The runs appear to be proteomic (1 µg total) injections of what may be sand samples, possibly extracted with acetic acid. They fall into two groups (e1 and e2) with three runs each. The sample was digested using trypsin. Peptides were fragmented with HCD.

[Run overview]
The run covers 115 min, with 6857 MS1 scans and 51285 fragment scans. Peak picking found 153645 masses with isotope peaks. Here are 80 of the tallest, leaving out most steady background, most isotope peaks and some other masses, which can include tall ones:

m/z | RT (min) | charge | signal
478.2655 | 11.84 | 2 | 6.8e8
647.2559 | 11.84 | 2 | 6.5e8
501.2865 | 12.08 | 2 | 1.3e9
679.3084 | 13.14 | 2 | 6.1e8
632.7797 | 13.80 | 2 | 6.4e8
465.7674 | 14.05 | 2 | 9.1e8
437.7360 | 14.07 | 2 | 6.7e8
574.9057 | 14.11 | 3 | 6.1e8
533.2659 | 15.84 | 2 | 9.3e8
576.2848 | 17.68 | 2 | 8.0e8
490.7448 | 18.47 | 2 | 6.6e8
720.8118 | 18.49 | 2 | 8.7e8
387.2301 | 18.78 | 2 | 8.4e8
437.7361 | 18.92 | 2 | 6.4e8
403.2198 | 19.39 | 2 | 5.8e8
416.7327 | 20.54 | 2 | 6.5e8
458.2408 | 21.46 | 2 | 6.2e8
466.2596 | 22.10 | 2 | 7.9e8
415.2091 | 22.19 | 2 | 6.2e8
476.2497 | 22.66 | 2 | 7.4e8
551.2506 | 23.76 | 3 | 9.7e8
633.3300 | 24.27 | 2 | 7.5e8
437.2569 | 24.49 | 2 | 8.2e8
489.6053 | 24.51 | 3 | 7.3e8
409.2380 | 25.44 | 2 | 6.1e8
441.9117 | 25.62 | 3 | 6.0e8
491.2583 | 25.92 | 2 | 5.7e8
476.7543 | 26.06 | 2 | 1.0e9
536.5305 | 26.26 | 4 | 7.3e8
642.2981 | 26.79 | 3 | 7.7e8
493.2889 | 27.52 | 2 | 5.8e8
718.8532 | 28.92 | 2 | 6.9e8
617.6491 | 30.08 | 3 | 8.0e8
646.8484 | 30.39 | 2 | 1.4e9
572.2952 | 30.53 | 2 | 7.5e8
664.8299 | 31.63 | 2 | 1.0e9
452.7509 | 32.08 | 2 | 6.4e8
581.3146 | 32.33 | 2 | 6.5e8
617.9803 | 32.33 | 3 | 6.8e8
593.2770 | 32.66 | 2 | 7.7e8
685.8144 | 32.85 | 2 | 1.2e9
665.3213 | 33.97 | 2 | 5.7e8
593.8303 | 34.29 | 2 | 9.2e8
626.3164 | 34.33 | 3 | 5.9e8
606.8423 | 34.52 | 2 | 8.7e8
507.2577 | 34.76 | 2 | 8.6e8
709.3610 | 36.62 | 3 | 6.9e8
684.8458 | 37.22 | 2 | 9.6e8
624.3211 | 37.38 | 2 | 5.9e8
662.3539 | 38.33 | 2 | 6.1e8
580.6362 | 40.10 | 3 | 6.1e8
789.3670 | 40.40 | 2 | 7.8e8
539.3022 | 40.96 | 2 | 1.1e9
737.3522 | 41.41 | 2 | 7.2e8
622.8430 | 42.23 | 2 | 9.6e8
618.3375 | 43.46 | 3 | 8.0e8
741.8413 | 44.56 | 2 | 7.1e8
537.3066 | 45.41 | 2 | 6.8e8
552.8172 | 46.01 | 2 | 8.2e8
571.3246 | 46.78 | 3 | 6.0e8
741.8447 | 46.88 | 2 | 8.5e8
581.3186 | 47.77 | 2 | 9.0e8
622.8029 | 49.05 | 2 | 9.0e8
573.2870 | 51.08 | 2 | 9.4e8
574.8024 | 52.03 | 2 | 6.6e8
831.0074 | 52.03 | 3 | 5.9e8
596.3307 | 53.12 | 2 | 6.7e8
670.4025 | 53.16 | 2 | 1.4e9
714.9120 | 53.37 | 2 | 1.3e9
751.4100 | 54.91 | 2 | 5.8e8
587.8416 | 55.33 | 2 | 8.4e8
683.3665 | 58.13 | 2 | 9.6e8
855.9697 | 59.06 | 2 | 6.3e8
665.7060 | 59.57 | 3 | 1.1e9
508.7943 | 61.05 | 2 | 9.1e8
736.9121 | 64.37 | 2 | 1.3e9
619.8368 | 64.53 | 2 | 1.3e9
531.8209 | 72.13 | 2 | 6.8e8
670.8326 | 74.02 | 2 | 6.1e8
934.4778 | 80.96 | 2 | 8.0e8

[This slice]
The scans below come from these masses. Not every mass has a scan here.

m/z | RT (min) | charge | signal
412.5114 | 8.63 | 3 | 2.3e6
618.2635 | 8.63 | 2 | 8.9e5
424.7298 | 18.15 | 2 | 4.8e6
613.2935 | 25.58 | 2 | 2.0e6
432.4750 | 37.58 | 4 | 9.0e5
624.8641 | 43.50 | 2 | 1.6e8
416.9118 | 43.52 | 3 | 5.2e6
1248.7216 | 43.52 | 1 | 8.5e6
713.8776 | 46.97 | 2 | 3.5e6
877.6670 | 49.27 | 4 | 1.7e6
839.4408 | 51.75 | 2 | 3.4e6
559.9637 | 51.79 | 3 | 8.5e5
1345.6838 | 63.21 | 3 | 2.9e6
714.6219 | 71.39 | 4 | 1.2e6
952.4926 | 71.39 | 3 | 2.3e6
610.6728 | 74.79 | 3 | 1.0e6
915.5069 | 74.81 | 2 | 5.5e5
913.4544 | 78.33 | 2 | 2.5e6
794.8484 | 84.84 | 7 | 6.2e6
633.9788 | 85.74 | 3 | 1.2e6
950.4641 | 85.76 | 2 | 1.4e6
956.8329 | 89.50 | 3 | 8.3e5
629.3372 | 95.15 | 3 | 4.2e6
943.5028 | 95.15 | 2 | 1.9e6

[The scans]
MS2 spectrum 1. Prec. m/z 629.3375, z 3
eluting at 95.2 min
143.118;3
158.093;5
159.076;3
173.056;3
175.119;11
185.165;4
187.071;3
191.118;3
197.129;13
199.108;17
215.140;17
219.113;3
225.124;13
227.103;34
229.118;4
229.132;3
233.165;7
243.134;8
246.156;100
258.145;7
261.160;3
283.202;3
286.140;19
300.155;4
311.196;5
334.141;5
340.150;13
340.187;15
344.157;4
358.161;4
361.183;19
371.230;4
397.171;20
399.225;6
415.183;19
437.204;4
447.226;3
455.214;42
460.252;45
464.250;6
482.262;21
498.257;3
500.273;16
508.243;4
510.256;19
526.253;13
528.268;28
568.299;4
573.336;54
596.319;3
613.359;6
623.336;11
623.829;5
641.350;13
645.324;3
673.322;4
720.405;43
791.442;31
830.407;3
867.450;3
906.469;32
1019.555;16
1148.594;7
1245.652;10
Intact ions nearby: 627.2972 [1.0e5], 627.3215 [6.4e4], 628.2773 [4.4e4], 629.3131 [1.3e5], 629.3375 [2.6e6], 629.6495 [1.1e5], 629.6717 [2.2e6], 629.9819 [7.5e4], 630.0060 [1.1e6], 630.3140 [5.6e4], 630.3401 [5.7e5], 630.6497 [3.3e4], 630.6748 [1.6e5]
Peak identities: 175.119 = y1, 246.156 = y2, 361.183 = y3, 460.252 = y4, 573.336 = y5, 720.405 = y6, 791.442 = y7, 906.469 = y8, 1019.555 = y9, 1148.594 = y10, 1245.652 = y11, 243.134 = b2, 358.161 = b3, 415.183 = b4, 528.268 = b5, 641.350 = b6, 867.450 = b8, 158.093 = y1-17, 229.132 = y2-17, 344.157 = y3-17, 225.124 = b2-18, 340.150 = b3-18, 397.171 = b4-18, 510.256 = b5-18, 215.140 = a2, 500.273 = a5, 613.359 = a6, 159.076 = DA-28 internal, 173.056 = DG internal, 187.071 = DA internal, 191.118 = AF-28 internal, 199.108 = PE-28 internal, 219.113 = AF internal, 227.103 = PE internal, 229.118 = LD internal, 233.165 = FI-28 internal, 261.160 = FI internal, 286.140 = LDG internal, 300.155 = LDA internal, 334.141 = DAF internal, 340.187 = IPE internal, 399.225 = LDGI internal, 447.226 = LDAF internal, 455.214 = PELD internal, 526.253 = PELDA internal, 673.322 = PELDAF internal
ID: ELDGIIPELDAFIVDAR
Confidence in the match: 99%
Next best: nothing close

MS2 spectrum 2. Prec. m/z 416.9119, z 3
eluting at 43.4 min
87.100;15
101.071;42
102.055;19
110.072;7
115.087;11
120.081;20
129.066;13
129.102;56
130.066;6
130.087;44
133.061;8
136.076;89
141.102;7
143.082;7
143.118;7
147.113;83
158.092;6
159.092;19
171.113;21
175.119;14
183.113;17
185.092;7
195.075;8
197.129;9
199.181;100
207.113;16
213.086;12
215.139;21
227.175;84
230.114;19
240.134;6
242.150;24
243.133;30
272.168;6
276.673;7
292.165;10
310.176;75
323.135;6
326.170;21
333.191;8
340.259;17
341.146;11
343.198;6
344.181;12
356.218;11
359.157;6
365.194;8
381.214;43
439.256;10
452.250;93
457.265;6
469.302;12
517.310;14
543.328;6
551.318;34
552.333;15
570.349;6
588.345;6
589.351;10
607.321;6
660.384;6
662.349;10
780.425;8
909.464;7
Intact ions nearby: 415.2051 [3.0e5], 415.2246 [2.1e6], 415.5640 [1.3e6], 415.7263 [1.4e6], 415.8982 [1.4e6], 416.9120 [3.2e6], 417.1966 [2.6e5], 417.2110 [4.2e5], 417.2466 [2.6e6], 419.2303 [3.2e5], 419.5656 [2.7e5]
Peak identities: 147.113 = y1, 310.176 = y2, 381.214 = y3, 452.250 = y4, 551.318 = y5, 780.425 = y7, 909.464 = y8, 227.175 = b2, 340.259 = b3, 469.302 = b4, 570.349 = b5, 129.102 = y1-18, 130.087 = y1-17, 292.165 = y2-18, 662.349 = y6-17, 199.181 = a2, 115.087 = AA-28 internal, 143.082 = AA internal, 143.118 = VA-28 internal, 171.113 = VA internal, 215.139 = IE-28 internal, 230.114 = TQ internal, 242.150 = VAA internal, 243.133 = IE internal, 326.170 = IET-18 internal, 341.146 = ETQ-18 internal, 344.181 = IET internal, 356.218 = LIE internal, 359.157 = ETQ internal, 457.265 = LIET internal, 101.071 = Q immonium, 102.055 = E immonium, 136.076 = Y immonium
ID: LLIETQVAAYK
Confidence in the match: 99%
Next best: nothing close

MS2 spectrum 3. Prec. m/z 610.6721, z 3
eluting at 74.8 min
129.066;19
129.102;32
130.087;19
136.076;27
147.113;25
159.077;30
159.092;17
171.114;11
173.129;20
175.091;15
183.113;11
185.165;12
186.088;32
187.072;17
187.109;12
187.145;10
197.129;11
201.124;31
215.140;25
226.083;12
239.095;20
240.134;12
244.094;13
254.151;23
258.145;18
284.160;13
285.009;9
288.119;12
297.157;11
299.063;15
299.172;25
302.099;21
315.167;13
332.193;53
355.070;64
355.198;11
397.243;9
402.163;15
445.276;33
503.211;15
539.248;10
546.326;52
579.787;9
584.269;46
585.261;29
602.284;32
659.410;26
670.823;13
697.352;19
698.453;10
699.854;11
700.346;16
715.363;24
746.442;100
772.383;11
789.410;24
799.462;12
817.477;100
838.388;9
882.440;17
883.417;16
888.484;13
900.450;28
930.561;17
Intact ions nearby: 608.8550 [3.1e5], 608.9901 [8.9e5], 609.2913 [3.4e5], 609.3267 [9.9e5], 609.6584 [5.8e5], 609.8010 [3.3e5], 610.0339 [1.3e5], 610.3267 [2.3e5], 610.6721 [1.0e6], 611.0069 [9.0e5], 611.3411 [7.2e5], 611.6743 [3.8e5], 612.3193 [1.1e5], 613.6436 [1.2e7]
Peak identities: 147.113 = y1, 332.193 = y3, 445.276 = y4, 546.326 = y5, 659.410 = y6, 746.442 = y7, 817.477 = y8, 930.561 = y9, 159.077 = b2, 288.119 = b3, 402.163 = b4, 503.211 = b5, 602.284 = b6, 715.363 = b7, 772.383 = b8, 900.450 = b9, 129.102 = y1-18, 130.087 = y1-17, 258.145 = y2-17, 315.167 = y3-17, 799.462 = y8-18, 584.269 = b6-18, 697.352 = b7-18, 882.440 = b9-18, 883.417 = b9-17, 171.114 = IG internal, 173.129 = TV-28 internal, 183.113 = TV-18 internal, 186.088 = GQ internal, 187.072 = GE internal, 187.145 = LT-28 internal, 197.129 = LT-18 internal, 201.124 = TV internal, 215.140 = LT internal, 226.083 = EN-18 internal, 244.094 = EN internal, 299.172 = IGQ internal
ID: TGENTVIGQIASLTLGQK
Confidence in the match: 99%
Next best: nothing close

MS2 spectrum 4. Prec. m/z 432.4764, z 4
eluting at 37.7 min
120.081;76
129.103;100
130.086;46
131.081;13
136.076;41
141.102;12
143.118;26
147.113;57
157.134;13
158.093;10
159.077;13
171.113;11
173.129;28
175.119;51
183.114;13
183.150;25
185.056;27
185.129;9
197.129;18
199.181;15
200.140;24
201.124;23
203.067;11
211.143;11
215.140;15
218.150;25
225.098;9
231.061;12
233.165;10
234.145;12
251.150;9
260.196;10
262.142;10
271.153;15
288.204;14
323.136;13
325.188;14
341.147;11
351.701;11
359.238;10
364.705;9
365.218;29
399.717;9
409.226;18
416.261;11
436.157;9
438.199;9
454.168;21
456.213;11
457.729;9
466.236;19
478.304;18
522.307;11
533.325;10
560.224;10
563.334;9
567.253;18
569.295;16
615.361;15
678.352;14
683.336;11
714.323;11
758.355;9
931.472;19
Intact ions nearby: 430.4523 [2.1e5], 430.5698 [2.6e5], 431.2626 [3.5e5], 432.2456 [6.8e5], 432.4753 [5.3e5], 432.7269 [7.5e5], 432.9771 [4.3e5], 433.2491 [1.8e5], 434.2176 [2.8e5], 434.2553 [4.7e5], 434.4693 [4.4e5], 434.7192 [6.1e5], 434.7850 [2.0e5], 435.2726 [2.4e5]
Peak identities: 147.113 = y1, 218.150 = y2, 365.218 = y3, 183.114 = y3(2+), 478.304 = y4, 615.361 = y5, 351.701 = y6(2+), 931.472 = y8, 466.236 = y8(2+), 231.061 = b2, 456.213 = b4, 569.295 = b5, 683.336 = b6, 129.103 = y1-18, 130.086 = y1-17, 200.140 = y2-18, 201.124 = y2-17, 399.717 = y7-18(2+), 457.729 = y8-17(2+), 341.147 = b3-18, 438.199 = b4-18, 203.067 = a2, 325.188 = PIN internal, 454.168 = DNSH internal, 120.081 = F immonium
ID: DDKPINIDNSHIFAK
Confidence in the match: 99%
Next best: nothing close

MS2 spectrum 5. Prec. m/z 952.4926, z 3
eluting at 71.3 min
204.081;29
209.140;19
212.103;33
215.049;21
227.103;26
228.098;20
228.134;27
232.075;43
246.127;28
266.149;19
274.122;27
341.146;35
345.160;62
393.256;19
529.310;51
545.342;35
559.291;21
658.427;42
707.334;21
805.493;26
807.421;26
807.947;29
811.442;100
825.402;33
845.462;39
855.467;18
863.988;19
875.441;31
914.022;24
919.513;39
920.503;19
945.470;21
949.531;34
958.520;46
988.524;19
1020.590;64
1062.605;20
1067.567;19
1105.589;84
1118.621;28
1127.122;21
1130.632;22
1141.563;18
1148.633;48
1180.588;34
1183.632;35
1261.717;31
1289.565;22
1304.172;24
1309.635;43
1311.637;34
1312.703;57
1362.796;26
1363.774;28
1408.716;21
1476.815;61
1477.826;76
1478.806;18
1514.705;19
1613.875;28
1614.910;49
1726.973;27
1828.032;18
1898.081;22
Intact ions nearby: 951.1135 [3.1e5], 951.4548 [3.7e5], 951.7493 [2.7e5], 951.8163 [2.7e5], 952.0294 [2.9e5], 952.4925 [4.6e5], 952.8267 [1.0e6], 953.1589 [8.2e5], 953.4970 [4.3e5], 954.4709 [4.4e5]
Peak identities: 545.342 = y5, 658.427 = y6, 805.493 = y7, 1020.590 = y9, 1148.633 = y10, 1261.717 = y11, 1362.796 = y12, 1476.815 = y13, 1613.875 = y14, 1726.973 = y15, 863.988 = y15(2+), 1062.605 = y19(2+), 1183.632 = y21(2+), 1312.703 = y24(2+), 232.075 = b2, 1130.632 = y10-18, 855.467 = y15-17(2+), 1304.172 = y24-17(2+), 204.081 = a2, 1477.826 = y13 iso1
ID: AC(cam)SGNNQNLAVLHNTLQTNFLASIVR
Confidence in the match: 99%
Next best: nothing close

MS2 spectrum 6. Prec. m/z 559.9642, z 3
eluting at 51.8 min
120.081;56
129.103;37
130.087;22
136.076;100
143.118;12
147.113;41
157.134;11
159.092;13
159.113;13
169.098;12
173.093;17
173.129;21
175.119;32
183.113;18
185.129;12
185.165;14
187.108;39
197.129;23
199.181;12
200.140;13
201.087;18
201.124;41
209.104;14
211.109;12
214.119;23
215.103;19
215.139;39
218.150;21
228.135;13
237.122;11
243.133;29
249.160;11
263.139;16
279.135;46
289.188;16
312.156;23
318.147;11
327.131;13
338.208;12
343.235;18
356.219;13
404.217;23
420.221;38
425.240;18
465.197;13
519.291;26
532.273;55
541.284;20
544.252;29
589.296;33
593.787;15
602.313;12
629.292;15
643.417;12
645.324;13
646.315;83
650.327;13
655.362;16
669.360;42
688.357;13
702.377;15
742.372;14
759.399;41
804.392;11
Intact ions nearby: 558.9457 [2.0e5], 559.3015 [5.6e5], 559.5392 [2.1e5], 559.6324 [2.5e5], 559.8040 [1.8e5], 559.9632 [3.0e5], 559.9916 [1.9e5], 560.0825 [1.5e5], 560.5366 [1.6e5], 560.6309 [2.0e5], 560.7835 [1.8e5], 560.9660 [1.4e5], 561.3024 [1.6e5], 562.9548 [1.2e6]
Peak identities: 147.113 = y1, 218.150 = y2, 289.188 = y3, 404.217 = y4, 532.273 = y6, 646.315 = y7, 759.399 = y8, 243.133 = b2, 356.219 = b3, 129.103 = y1-18, 130.087 = y1-17, 200.140 = y2-18, 201.124 = y2-17, 629.292 = y7-17, 742.372 = y8-17, 338.208 = b3-18, 602.313 = b5-18, 215.139 = a2, 465.197 = YTAE internal, 136.076 = Y immonium
ID: ELIYTAEVLNGADAAK
Confidence in the match: 99%
Next best: nothing close

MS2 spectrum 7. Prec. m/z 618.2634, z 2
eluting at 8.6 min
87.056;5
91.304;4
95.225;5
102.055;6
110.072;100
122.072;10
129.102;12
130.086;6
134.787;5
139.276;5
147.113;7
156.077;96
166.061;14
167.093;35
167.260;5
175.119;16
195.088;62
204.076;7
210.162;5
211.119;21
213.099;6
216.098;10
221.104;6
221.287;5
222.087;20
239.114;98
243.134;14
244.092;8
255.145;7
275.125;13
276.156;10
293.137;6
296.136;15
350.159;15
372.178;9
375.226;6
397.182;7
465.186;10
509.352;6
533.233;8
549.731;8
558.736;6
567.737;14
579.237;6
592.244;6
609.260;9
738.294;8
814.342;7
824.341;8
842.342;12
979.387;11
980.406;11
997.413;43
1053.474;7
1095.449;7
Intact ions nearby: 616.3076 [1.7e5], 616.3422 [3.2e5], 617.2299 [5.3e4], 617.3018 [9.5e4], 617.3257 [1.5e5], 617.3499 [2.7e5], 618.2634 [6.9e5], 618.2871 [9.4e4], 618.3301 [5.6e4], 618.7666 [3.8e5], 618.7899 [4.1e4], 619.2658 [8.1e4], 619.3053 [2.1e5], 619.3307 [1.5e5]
Peak identities: 156.077 = y1, 293.137 = y2, 350.159 = y3, 465.186 = y4, 738.294 = y6, 997.413 = y9, 567.737 = y10(2+), 239.114 = b2, 296.136 = b3, 397.182 = b4, 275.125 = y2-18, 979.387 = y9-18, 558.736 = y10-18(2+), 221.104 = b2-18, 211.119 = a2, 609.260 = p-18(2+), 167.093 = HG-28 internal, 195.088 = HG internal, 110.072 = H immonium
ID: THGTTSWDGHH
Confidence in the match: 99%
Next best: nothing close

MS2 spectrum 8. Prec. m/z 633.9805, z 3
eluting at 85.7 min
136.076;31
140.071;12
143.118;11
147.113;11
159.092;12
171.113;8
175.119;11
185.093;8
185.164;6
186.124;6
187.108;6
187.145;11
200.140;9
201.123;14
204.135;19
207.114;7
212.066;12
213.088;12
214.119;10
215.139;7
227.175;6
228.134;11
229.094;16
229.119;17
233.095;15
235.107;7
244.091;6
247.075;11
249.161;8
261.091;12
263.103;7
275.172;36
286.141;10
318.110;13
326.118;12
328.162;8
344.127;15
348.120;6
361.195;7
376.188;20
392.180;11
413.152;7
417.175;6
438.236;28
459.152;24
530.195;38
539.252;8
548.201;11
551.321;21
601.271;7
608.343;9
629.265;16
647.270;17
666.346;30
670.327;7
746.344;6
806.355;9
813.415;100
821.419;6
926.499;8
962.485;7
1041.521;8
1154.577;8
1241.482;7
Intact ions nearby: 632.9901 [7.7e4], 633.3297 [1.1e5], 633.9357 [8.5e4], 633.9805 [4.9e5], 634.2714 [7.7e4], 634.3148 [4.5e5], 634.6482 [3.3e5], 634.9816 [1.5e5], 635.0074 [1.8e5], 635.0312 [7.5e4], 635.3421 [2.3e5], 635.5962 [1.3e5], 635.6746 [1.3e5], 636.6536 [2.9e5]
Peak identities: 147.113 = y1, 204.135 = y2, 275.172 = y3, 438.236 = y4, 551.321 = y5, 666.346 = y6, 813.415 = y7, 926.499 = y8, 1154.577 = y10, 548.201 = b5, 647.270 = b6, 746.344 = b7, 186.124 = y2-18, 187.108 = y2-17, 213.088 = b2-18, 344.127 = b3-18, 459.152 = b4-18, 530.195 = b5-18, 629.265 = b6-18, 143.118 = AV-28 internal, 171.113 = AV internal, 200.140 = NI-28 internal, 201.123 = DL-28 internal, 207.114 = YA-28 internal, 214.119 = VN internal, 228.134 = NI internal, 229.094 = NN internal, 229.119 = DL internal, 233.095 = TM internal, 235.107 = YA internal, 247.075 = MD internal, 263.103 = FD internal, 286.141 = DAV internal, 318.110 = MDA internal, 328.162 = VNN internal, 348.120 = TMD internal, 376.188 = IFD internal, 392.180 = DLY internal, 539.252 = FDLY internal, 136.076 = Y immonium
ID: ETMDAVVNNIFDLYAGK
Confidence in the match: 99%
Next best: nothing close

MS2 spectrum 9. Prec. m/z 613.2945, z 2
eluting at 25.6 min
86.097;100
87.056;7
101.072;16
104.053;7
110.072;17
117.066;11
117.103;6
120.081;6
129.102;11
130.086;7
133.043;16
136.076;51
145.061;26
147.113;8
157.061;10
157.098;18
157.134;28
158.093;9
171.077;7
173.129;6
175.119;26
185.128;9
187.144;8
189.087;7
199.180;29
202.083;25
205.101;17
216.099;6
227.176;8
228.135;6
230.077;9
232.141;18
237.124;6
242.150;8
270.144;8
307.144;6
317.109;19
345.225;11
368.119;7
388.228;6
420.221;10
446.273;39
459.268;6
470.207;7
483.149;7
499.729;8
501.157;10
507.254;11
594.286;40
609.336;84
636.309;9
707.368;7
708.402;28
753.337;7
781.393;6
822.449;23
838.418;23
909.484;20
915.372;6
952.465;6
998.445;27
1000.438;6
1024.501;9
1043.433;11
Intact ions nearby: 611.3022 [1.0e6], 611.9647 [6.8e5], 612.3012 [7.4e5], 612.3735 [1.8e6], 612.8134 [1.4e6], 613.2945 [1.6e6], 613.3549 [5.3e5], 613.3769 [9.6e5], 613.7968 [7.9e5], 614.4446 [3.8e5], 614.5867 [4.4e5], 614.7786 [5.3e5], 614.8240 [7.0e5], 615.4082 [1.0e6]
Peak identities: 175.119 = y1, 232.141 = y2, 345.225 = y3, 446.273 = y4, 609.336 = y5, 708.402 = y6, 822.449 = y7, 909.484 = y8, 1024.501 = y9, 145.061 = b2, 202.083 = b3, 317.109 = b4, 158.093 = y1-17, 501.157 = b6-17, 117.066 = a2, 230.077 = GGD internal, 86.097 = L/I immonium, 87.056 = N immonium, 136.076 = Y immonium
ID: SGGDSNVYTLGR
Confidence in the match: 99%
Next best: nothing close

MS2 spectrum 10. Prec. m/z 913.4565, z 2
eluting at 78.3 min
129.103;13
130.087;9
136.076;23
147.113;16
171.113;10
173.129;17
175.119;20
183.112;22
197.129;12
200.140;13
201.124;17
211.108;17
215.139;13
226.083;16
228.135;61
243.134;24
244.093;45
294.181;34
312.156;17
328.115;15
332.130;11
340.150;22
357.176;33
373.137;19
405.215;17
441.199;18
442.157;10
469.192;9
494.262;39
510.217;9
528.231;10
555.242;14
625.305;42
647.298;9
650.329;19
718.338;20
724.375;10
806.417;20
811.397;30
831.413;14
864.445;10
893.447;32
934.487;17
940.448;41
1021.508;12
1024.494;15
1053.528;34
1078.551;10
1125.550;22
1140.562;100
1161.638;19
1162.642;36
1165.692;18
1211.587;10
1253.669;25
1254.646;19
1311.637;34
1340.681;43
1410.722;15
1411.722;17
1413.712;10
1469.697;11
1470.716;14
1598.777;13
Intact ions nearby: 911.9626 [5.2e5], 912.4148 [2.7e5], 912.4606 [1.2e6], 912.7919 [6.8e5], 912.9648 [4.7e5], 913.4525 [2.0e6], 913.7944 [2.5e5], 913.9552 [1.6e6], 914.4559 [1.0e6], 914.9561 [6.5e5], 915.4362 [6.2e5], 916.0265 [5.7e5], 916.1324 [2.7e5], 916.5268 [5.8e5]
Peak identities: 147.113 = y1, 294.181 = y2, 494.262 = y4, 625.305 = y5, 724.375 = y6, 811.397 = y7, 940.448 = y8, 1053.528 = y9, 1140.562 = y10, 1340.681 = y12, 1598.777 = y14, 228.135 = b2, 357.176 = b3, 129.103 = y1-18, 130.087 = y1-17, 405.215 = y3-18, 211.108 = b2-17, 340.150 = b3-17, 469.192 = b4-17, 555.242 = b5-18, 200.140 = a2, 173.129 = SI-28 internal, 183.112 = SI-18 internal, 201.124 = SI internal, 215.139 = LE-28 internal, 226.083 = NE-18 internal, 243.134 = LE internal, 244.093 = NE internal, 332.130 = MAE internal, 373.137 = NEE internal
ID: LNEESISLESVMAEFK
Confidence in the match: 90%
Next best: nothing close

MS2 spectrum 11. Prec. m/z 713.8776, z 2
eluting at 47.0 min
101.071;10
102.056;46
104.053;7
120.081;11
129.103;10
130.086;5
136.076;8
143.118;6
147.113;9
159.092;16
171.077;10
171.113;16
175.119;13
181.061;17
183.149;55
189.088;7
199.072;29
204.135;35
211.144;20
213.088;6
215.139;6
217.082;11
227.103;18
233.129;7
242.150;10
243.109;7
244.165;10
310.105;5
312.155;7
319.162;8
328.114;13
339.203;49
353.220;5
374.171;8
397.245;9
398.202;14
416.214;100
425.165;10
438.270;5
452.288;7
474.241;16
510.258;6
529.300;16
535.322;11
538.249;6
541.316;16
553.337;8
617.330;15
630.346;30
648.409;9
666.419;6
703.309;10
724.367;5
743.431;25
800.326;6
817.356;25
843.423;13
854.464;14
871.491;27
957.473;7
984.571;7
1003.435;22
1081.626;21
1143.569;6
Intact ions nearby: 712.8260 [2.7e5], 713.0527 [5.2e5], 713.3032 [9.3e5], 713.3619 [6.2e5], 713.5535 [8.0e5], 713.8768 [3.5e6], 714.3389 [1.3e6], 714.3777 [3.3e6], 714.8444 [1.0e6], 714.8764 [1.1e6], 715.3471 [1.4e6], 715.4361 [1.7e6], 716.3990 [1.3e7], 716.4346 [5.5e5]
Peak identities: 147.113 = y1, 204.135 = y2, 319.162 = y3, 416.214 = y4, 529.300 = y5, 630.346 = y6, 743.431 = y7, 871.491 = y8, 984.571 = y9, 1081.626 = y10, 541.316 = y10(2+), 217.082 = b2, 129.103 = y1-18, 130.086 = y1-17, 398.202 = y4-18, 854.464 = y8-17, 199.072 = b2-18, 328.114 = b3-18, 425.165 = b4-18, 538.249 = b5-18, 102.056 = a1, 189.088 = a2, 183.149 = PI-28 internal, 211.144 = PI internal, 213.088 = PD internal, 215.139 = IT internal, 227.103 = EP internal, 242.150 = IQ internal, 339.203 = PIQ internal, 452.288 = PIQI internal, 553.337 = PIQIT internal, 666.419 = PIQITL internal, 101.071 = Q immonium
ID: ESEPIQITLPDGK
Confidence in the match: 99%
Next best: nothing close
Looks chimeric with: VALSVNPEPFEPK (2+, m/z 713.88): 171.113 = b2, 244.165 = y2, 617.330 = y5, 843.423 = y7, 957.473 = y8, 1143.569 = y10

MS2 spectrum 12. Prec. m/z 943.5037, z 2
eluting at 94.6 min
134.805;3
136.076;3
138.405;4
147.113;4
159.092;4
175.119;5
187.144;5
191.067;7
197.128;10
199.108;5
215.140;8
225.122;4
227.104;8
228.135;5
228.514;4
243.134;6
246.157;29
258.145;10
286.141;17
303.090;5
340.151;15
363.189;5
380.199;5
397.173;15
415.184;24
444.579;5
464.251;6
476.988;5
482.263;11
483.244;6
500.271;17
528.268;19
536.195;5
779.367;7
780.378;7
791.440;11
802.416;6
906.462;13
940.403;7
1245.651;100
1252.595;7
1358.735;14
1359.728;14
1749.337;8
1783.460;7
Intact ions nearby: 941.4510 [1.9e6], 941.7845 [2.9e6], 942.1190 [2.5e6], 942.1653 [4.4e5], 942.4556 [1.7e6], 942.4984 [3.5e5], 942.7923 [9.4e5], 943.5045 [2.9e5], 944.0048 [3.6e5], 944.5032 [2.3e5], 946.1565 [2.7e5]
The same neutral mass as scan 1, at another charge. Recurring here: that scan's b2, b4, b5, y1, y2, y7, y8 and y11.
Peak identities: 175.119 = y1, 246.157 = y2, 791.440 = y7, 906.462 = y8, 1245.651 = y11, 1358.735 = y12, 243.134 = b2, 415.184 = b4, 528.268 = b5, 225.122 = b2-18, 340.151 = b3-18, 397.173 = b4-18, 215.140 = a2, 500.271 = a5, 199.108 = PE-28 internal, 227.104 = PE internal, 286.141 = LDG internal, 1359.728 = y12 iso1
ID: ELDGIIPELDAFIVDAR
Confidence in the match: 99%
Next best: nothing close

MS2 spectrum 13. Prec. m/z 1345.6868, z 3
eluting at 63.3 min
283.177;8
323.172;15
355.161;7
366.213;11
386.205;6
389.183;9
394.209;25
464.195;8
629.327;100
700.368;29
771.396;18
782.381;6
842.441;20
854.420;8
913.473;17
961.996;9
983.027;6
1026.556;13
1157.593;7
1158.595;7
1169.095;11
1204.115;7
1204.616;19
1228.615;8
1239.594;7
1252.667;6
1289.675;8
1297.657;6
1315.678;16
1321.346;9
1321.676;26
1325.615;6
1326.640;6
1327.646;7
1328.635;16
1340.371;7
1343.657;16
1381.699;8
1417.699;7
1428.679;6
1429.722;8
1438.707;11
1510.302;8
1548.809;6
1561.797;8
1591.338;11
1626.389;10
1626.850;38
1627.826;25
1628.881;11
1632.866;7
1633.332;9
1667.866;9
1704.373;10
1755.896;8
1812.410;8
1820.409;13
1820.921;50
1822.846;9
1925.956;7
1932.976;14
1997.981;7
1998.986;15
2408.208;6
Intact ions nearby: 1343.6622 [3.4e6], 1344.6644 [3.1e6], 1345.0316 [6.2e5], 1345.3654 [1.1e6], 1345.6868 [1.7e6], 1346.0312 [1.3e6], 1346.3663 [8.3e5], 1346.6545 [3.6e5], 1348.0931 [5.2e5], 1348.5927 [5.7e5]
Peak identities: 629.327 = y5, 700.368 = y6, 771.396 = y7, 386.205 = y7(2+), 842.441 = y8, 913.473 = y9, 1026.556 = y10, 1157.593 = y11, 1228.615 = y12, 1315.678 = y13, 1626.850 = y16, 1755.896 = y17, 1998.986 = y20, 1591.338 = y30(2+), 1820.921 = y34(2+), 1321.676 = y37(3+), 394.209 = b4, 782.381 = b7, 1428.679 = b12, 961.996 = b17(2+), 2408.208 = b22, 1204.616 = b22(2+), 1667.866 = b32(2+), 1297.657 = y13-18, 1812.410 = y34-17(2+), 366.213 = a4, 323.172 = PPQ internal, 355.161 = PQE internal, 389.183 = QPY internal, 1158.595 = y11 iso1
ID: APPQPYQAYQQRPQGIVIGGQ(deam)EPLTSAMLAAAAPQEQK isolated at M+1
Confidence in the match: 75%
Next best: APPQPYQAYQQRPQ(deam)GIVIGGQEPLTSAMLAAAAPQEQK isolated at M+1 [5%]

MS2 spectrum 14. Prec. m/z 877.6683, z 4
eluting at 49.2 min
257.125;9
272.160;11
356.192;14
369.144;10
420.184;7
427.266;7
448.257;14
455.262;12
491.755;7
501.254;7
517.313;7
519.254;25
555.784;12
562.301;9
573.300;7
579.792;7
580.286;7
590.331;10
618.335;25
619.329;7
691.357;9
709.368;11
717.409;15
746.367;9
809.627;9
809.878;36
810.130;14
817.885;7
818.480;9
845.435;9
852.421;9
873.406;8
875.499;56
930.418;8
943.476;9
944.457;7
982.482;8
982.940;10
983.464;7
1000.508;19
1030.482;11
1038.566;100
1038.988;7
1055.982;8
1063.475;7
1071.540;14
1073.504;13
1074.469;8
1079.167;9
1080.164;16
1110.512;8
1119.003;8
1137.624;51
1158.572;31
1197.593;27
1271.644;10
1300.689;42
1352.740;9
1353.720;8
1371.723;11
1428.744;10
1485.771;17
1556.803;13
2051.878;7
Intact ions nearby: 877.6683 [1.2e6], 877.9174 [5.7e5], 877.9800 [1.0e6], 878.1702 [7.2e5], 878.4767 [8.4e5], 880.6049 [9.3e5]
Peak identities: 448.257 = y4, 562.301 = y5, 709.368 = y6, 943.476 = y8, 1000.508 = y9, 1071.540 = y10, 1158.572 = y11, 579.792 = y11(2+), 1271.644 = y12, 1063.475 = y20(2+), 1079.167 = y30(3+), 809.627 = y30(4+), 272.160 = b3, 691.357 = b13(2+), 983.464 = y9-17, 1119.003 = y21-17(2+), 618.335 = b12-18(2+), 944.457 = b18-17(2+), 809.878 = y30(4+) iso1, 810.130 = y30(4+) iso2
ID: GLTPGLHGFHVHQYGDSTNGC(cam)ISAGPHFNPFGK isolated at M+1
Confidence in the match: 45%
Next best: GLTPGLHGFHVHQYGDSTN(deam)GC(cam)ISAGPHFNPFGK [35%]; GLTPGLHGFHVHQ(deam)YGDSTNGC(cam)ISAGPHFNPFGK [10%]

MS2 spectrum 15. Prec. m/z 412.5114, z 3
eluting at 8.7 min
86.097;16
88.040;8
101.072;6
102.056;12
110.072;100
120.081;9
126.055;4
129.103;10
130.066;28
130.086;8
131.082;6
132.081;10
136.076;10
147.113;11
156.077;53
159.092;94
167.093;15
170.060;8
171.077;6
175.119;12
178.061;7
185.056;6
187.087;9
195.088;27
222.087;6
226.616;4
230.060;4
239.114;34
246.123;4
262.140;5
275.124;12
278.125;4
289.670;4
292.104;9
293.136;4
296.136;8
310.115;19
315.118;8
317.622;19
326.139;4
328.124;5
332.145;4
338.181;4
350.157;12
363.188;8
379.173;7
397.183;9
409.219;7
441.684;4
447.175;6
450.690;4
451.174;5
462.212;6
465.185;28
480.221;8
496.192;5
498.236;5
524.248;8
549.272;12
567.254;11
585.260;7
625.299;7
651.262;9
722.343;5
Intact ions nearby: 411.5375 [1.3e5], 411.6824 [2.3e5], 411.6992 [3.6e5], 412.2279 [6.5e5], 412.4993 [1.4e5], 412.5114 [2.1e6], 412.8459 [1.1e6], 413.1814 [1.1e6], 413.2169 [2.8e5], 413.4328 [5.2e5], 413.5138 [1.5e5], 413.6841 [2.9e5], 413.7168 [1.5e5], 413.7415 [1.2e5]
The same neutral mass as scan 7, in a different charge state and at about the same time. Shared peaks include that scan's b2, b3, b4, y1, y2, y3 and y4.
Peak identities: 156.077 = y1, 293.136 = y2, 350.157 = y3, 465.185 = y4, 651.262 = y5, 326.139 = y5(2+), 239.114 = b2, 296.136 = b3, 397.183 = b4, 498.236 = b5, 585.260 = b6, 275.124 = y2-18, 332.145 = y3-18, 447.175 = y4-18, 278.125 = b3-18, 379.173 = b4-18, 480.221 = b5-18, 567.254 = b6-18, 167.093 = HG-28 internal, 195.088 = HG internal, 310.115 = DGH internal, 496.192 = WDGH internal, 88.040 = D immonium, 110.072 = H immonium, 159.092 = W immonium
ID: THGTTSWDGHH
Confidence in the match: 99%
Next best: nothing close

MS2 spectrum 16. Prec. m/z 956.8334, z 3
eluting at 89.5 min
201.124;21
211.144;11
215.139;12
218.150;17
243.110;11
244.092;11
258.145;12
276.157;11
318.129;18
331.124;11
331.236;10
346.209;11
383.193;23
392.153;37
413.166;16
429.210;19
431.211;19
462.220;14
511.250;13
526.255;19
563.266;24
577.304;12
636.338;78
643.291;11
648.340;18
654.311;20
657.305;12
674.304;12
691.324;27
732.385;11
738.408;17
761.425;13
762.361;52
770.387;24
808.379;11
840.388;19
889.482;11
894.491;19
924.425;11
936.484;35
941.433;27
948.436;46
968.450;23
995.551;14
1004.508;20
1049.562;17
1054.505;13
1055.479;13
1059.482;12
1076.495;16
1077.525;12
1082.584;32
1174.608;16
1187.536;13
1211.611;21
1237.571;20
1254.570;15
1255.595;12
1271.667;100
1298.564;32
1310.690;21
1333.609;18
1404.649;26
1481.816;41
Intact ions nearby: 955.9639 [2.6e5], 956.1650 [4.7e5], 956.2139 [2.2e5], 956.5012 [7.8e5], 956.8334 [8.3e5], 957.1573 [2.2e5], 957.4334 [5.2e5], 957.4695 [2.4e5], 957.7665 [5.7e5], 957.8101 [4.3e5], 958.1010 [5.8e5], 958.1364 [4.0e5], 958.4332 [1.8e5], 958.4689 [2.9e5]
Peak identities: 218.150 = y2, 331.236 = y3, 577.304 = y5, 648.340 = y6, 761.425 = y7, 889.482 = y8, 1004.508 = y9, 1174.608 = y11, 1271.667 = y12, 636.338 = y12(2+), 1481.816 = y14, 201.124 = b2, 429.210 = b4, 657.305 = b6, 770.387 = b7, 924.425 = b9-17, 1254.570 = b12-18, 383.193 = PGLD internal, 511.250 = PGLDQ internal
ID: SINNPMIGNETTLPIPGLDQLAMDIAK isolated at M+2
Confidence in the match: 98%
Next best: nothing close

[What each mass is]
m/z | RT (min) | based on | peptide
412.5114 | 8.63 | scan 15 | THGTTSWDGHH
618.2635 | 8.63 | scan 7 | THGTTSWDGHH
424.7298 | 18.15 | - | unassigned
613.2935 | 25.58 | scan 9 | SGGDSNVYTLGR
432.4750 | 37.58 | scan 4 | DDKPINIDNSHIFAK
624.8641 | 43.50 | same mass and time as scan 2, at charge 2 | LLIETQVAAYK
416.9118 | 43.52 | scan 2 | LLIETQVAAYK
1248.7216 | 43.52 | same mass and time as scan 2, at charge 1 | LLIETQVAAYK
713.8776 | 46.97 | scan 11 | ESEPIQITLPDGK
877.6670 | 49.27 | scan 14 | GLTPGLHGFHVHQYGDSTNGC(cam)ISAGPHFNPFGK isolated at M+1 (uncertain)
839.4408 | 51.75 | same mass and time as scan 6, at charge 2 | ELIYTAEVLNGADAAK
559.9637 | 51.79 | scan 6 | ELIYTAEVLNGADAAK
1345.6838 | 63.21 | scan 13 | APPQPYQAYQQRPQGIVIGGQ(deam)EPLTSAMLAAAAPQEQK isolated at M+1 (uncertain)
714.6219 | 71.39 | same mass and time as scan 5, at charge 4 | AC(cam)SGNNQNLAVLHNTLQTNFLASIVR
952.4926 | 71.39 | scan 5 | AC(cam)SGNNQNLAVLHNTLQTNFLASIVR
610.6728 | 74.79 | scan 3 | TGENTVIGQIASLTLGQK
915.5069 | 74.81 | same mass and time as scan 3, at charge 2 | TGENTVIGQIASLTLGQK
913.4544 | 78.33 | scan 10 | LNEESISLESVMAEFK
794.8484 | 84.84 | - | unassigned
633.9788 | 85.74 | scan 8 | ETMDAVVNNIFDLYAGK
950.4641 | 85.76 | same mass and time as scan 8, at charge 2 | ETMDAVVNNIFDLYAGK
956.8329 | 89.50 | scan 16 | SINNPMIGNETTLPIPGLDQLAMDIAK isolated at M+2
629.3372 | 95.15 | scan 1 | ELDGIIPELDAFIVDAR
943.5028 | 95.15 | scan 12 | ELDGIIPELDAFIVDAR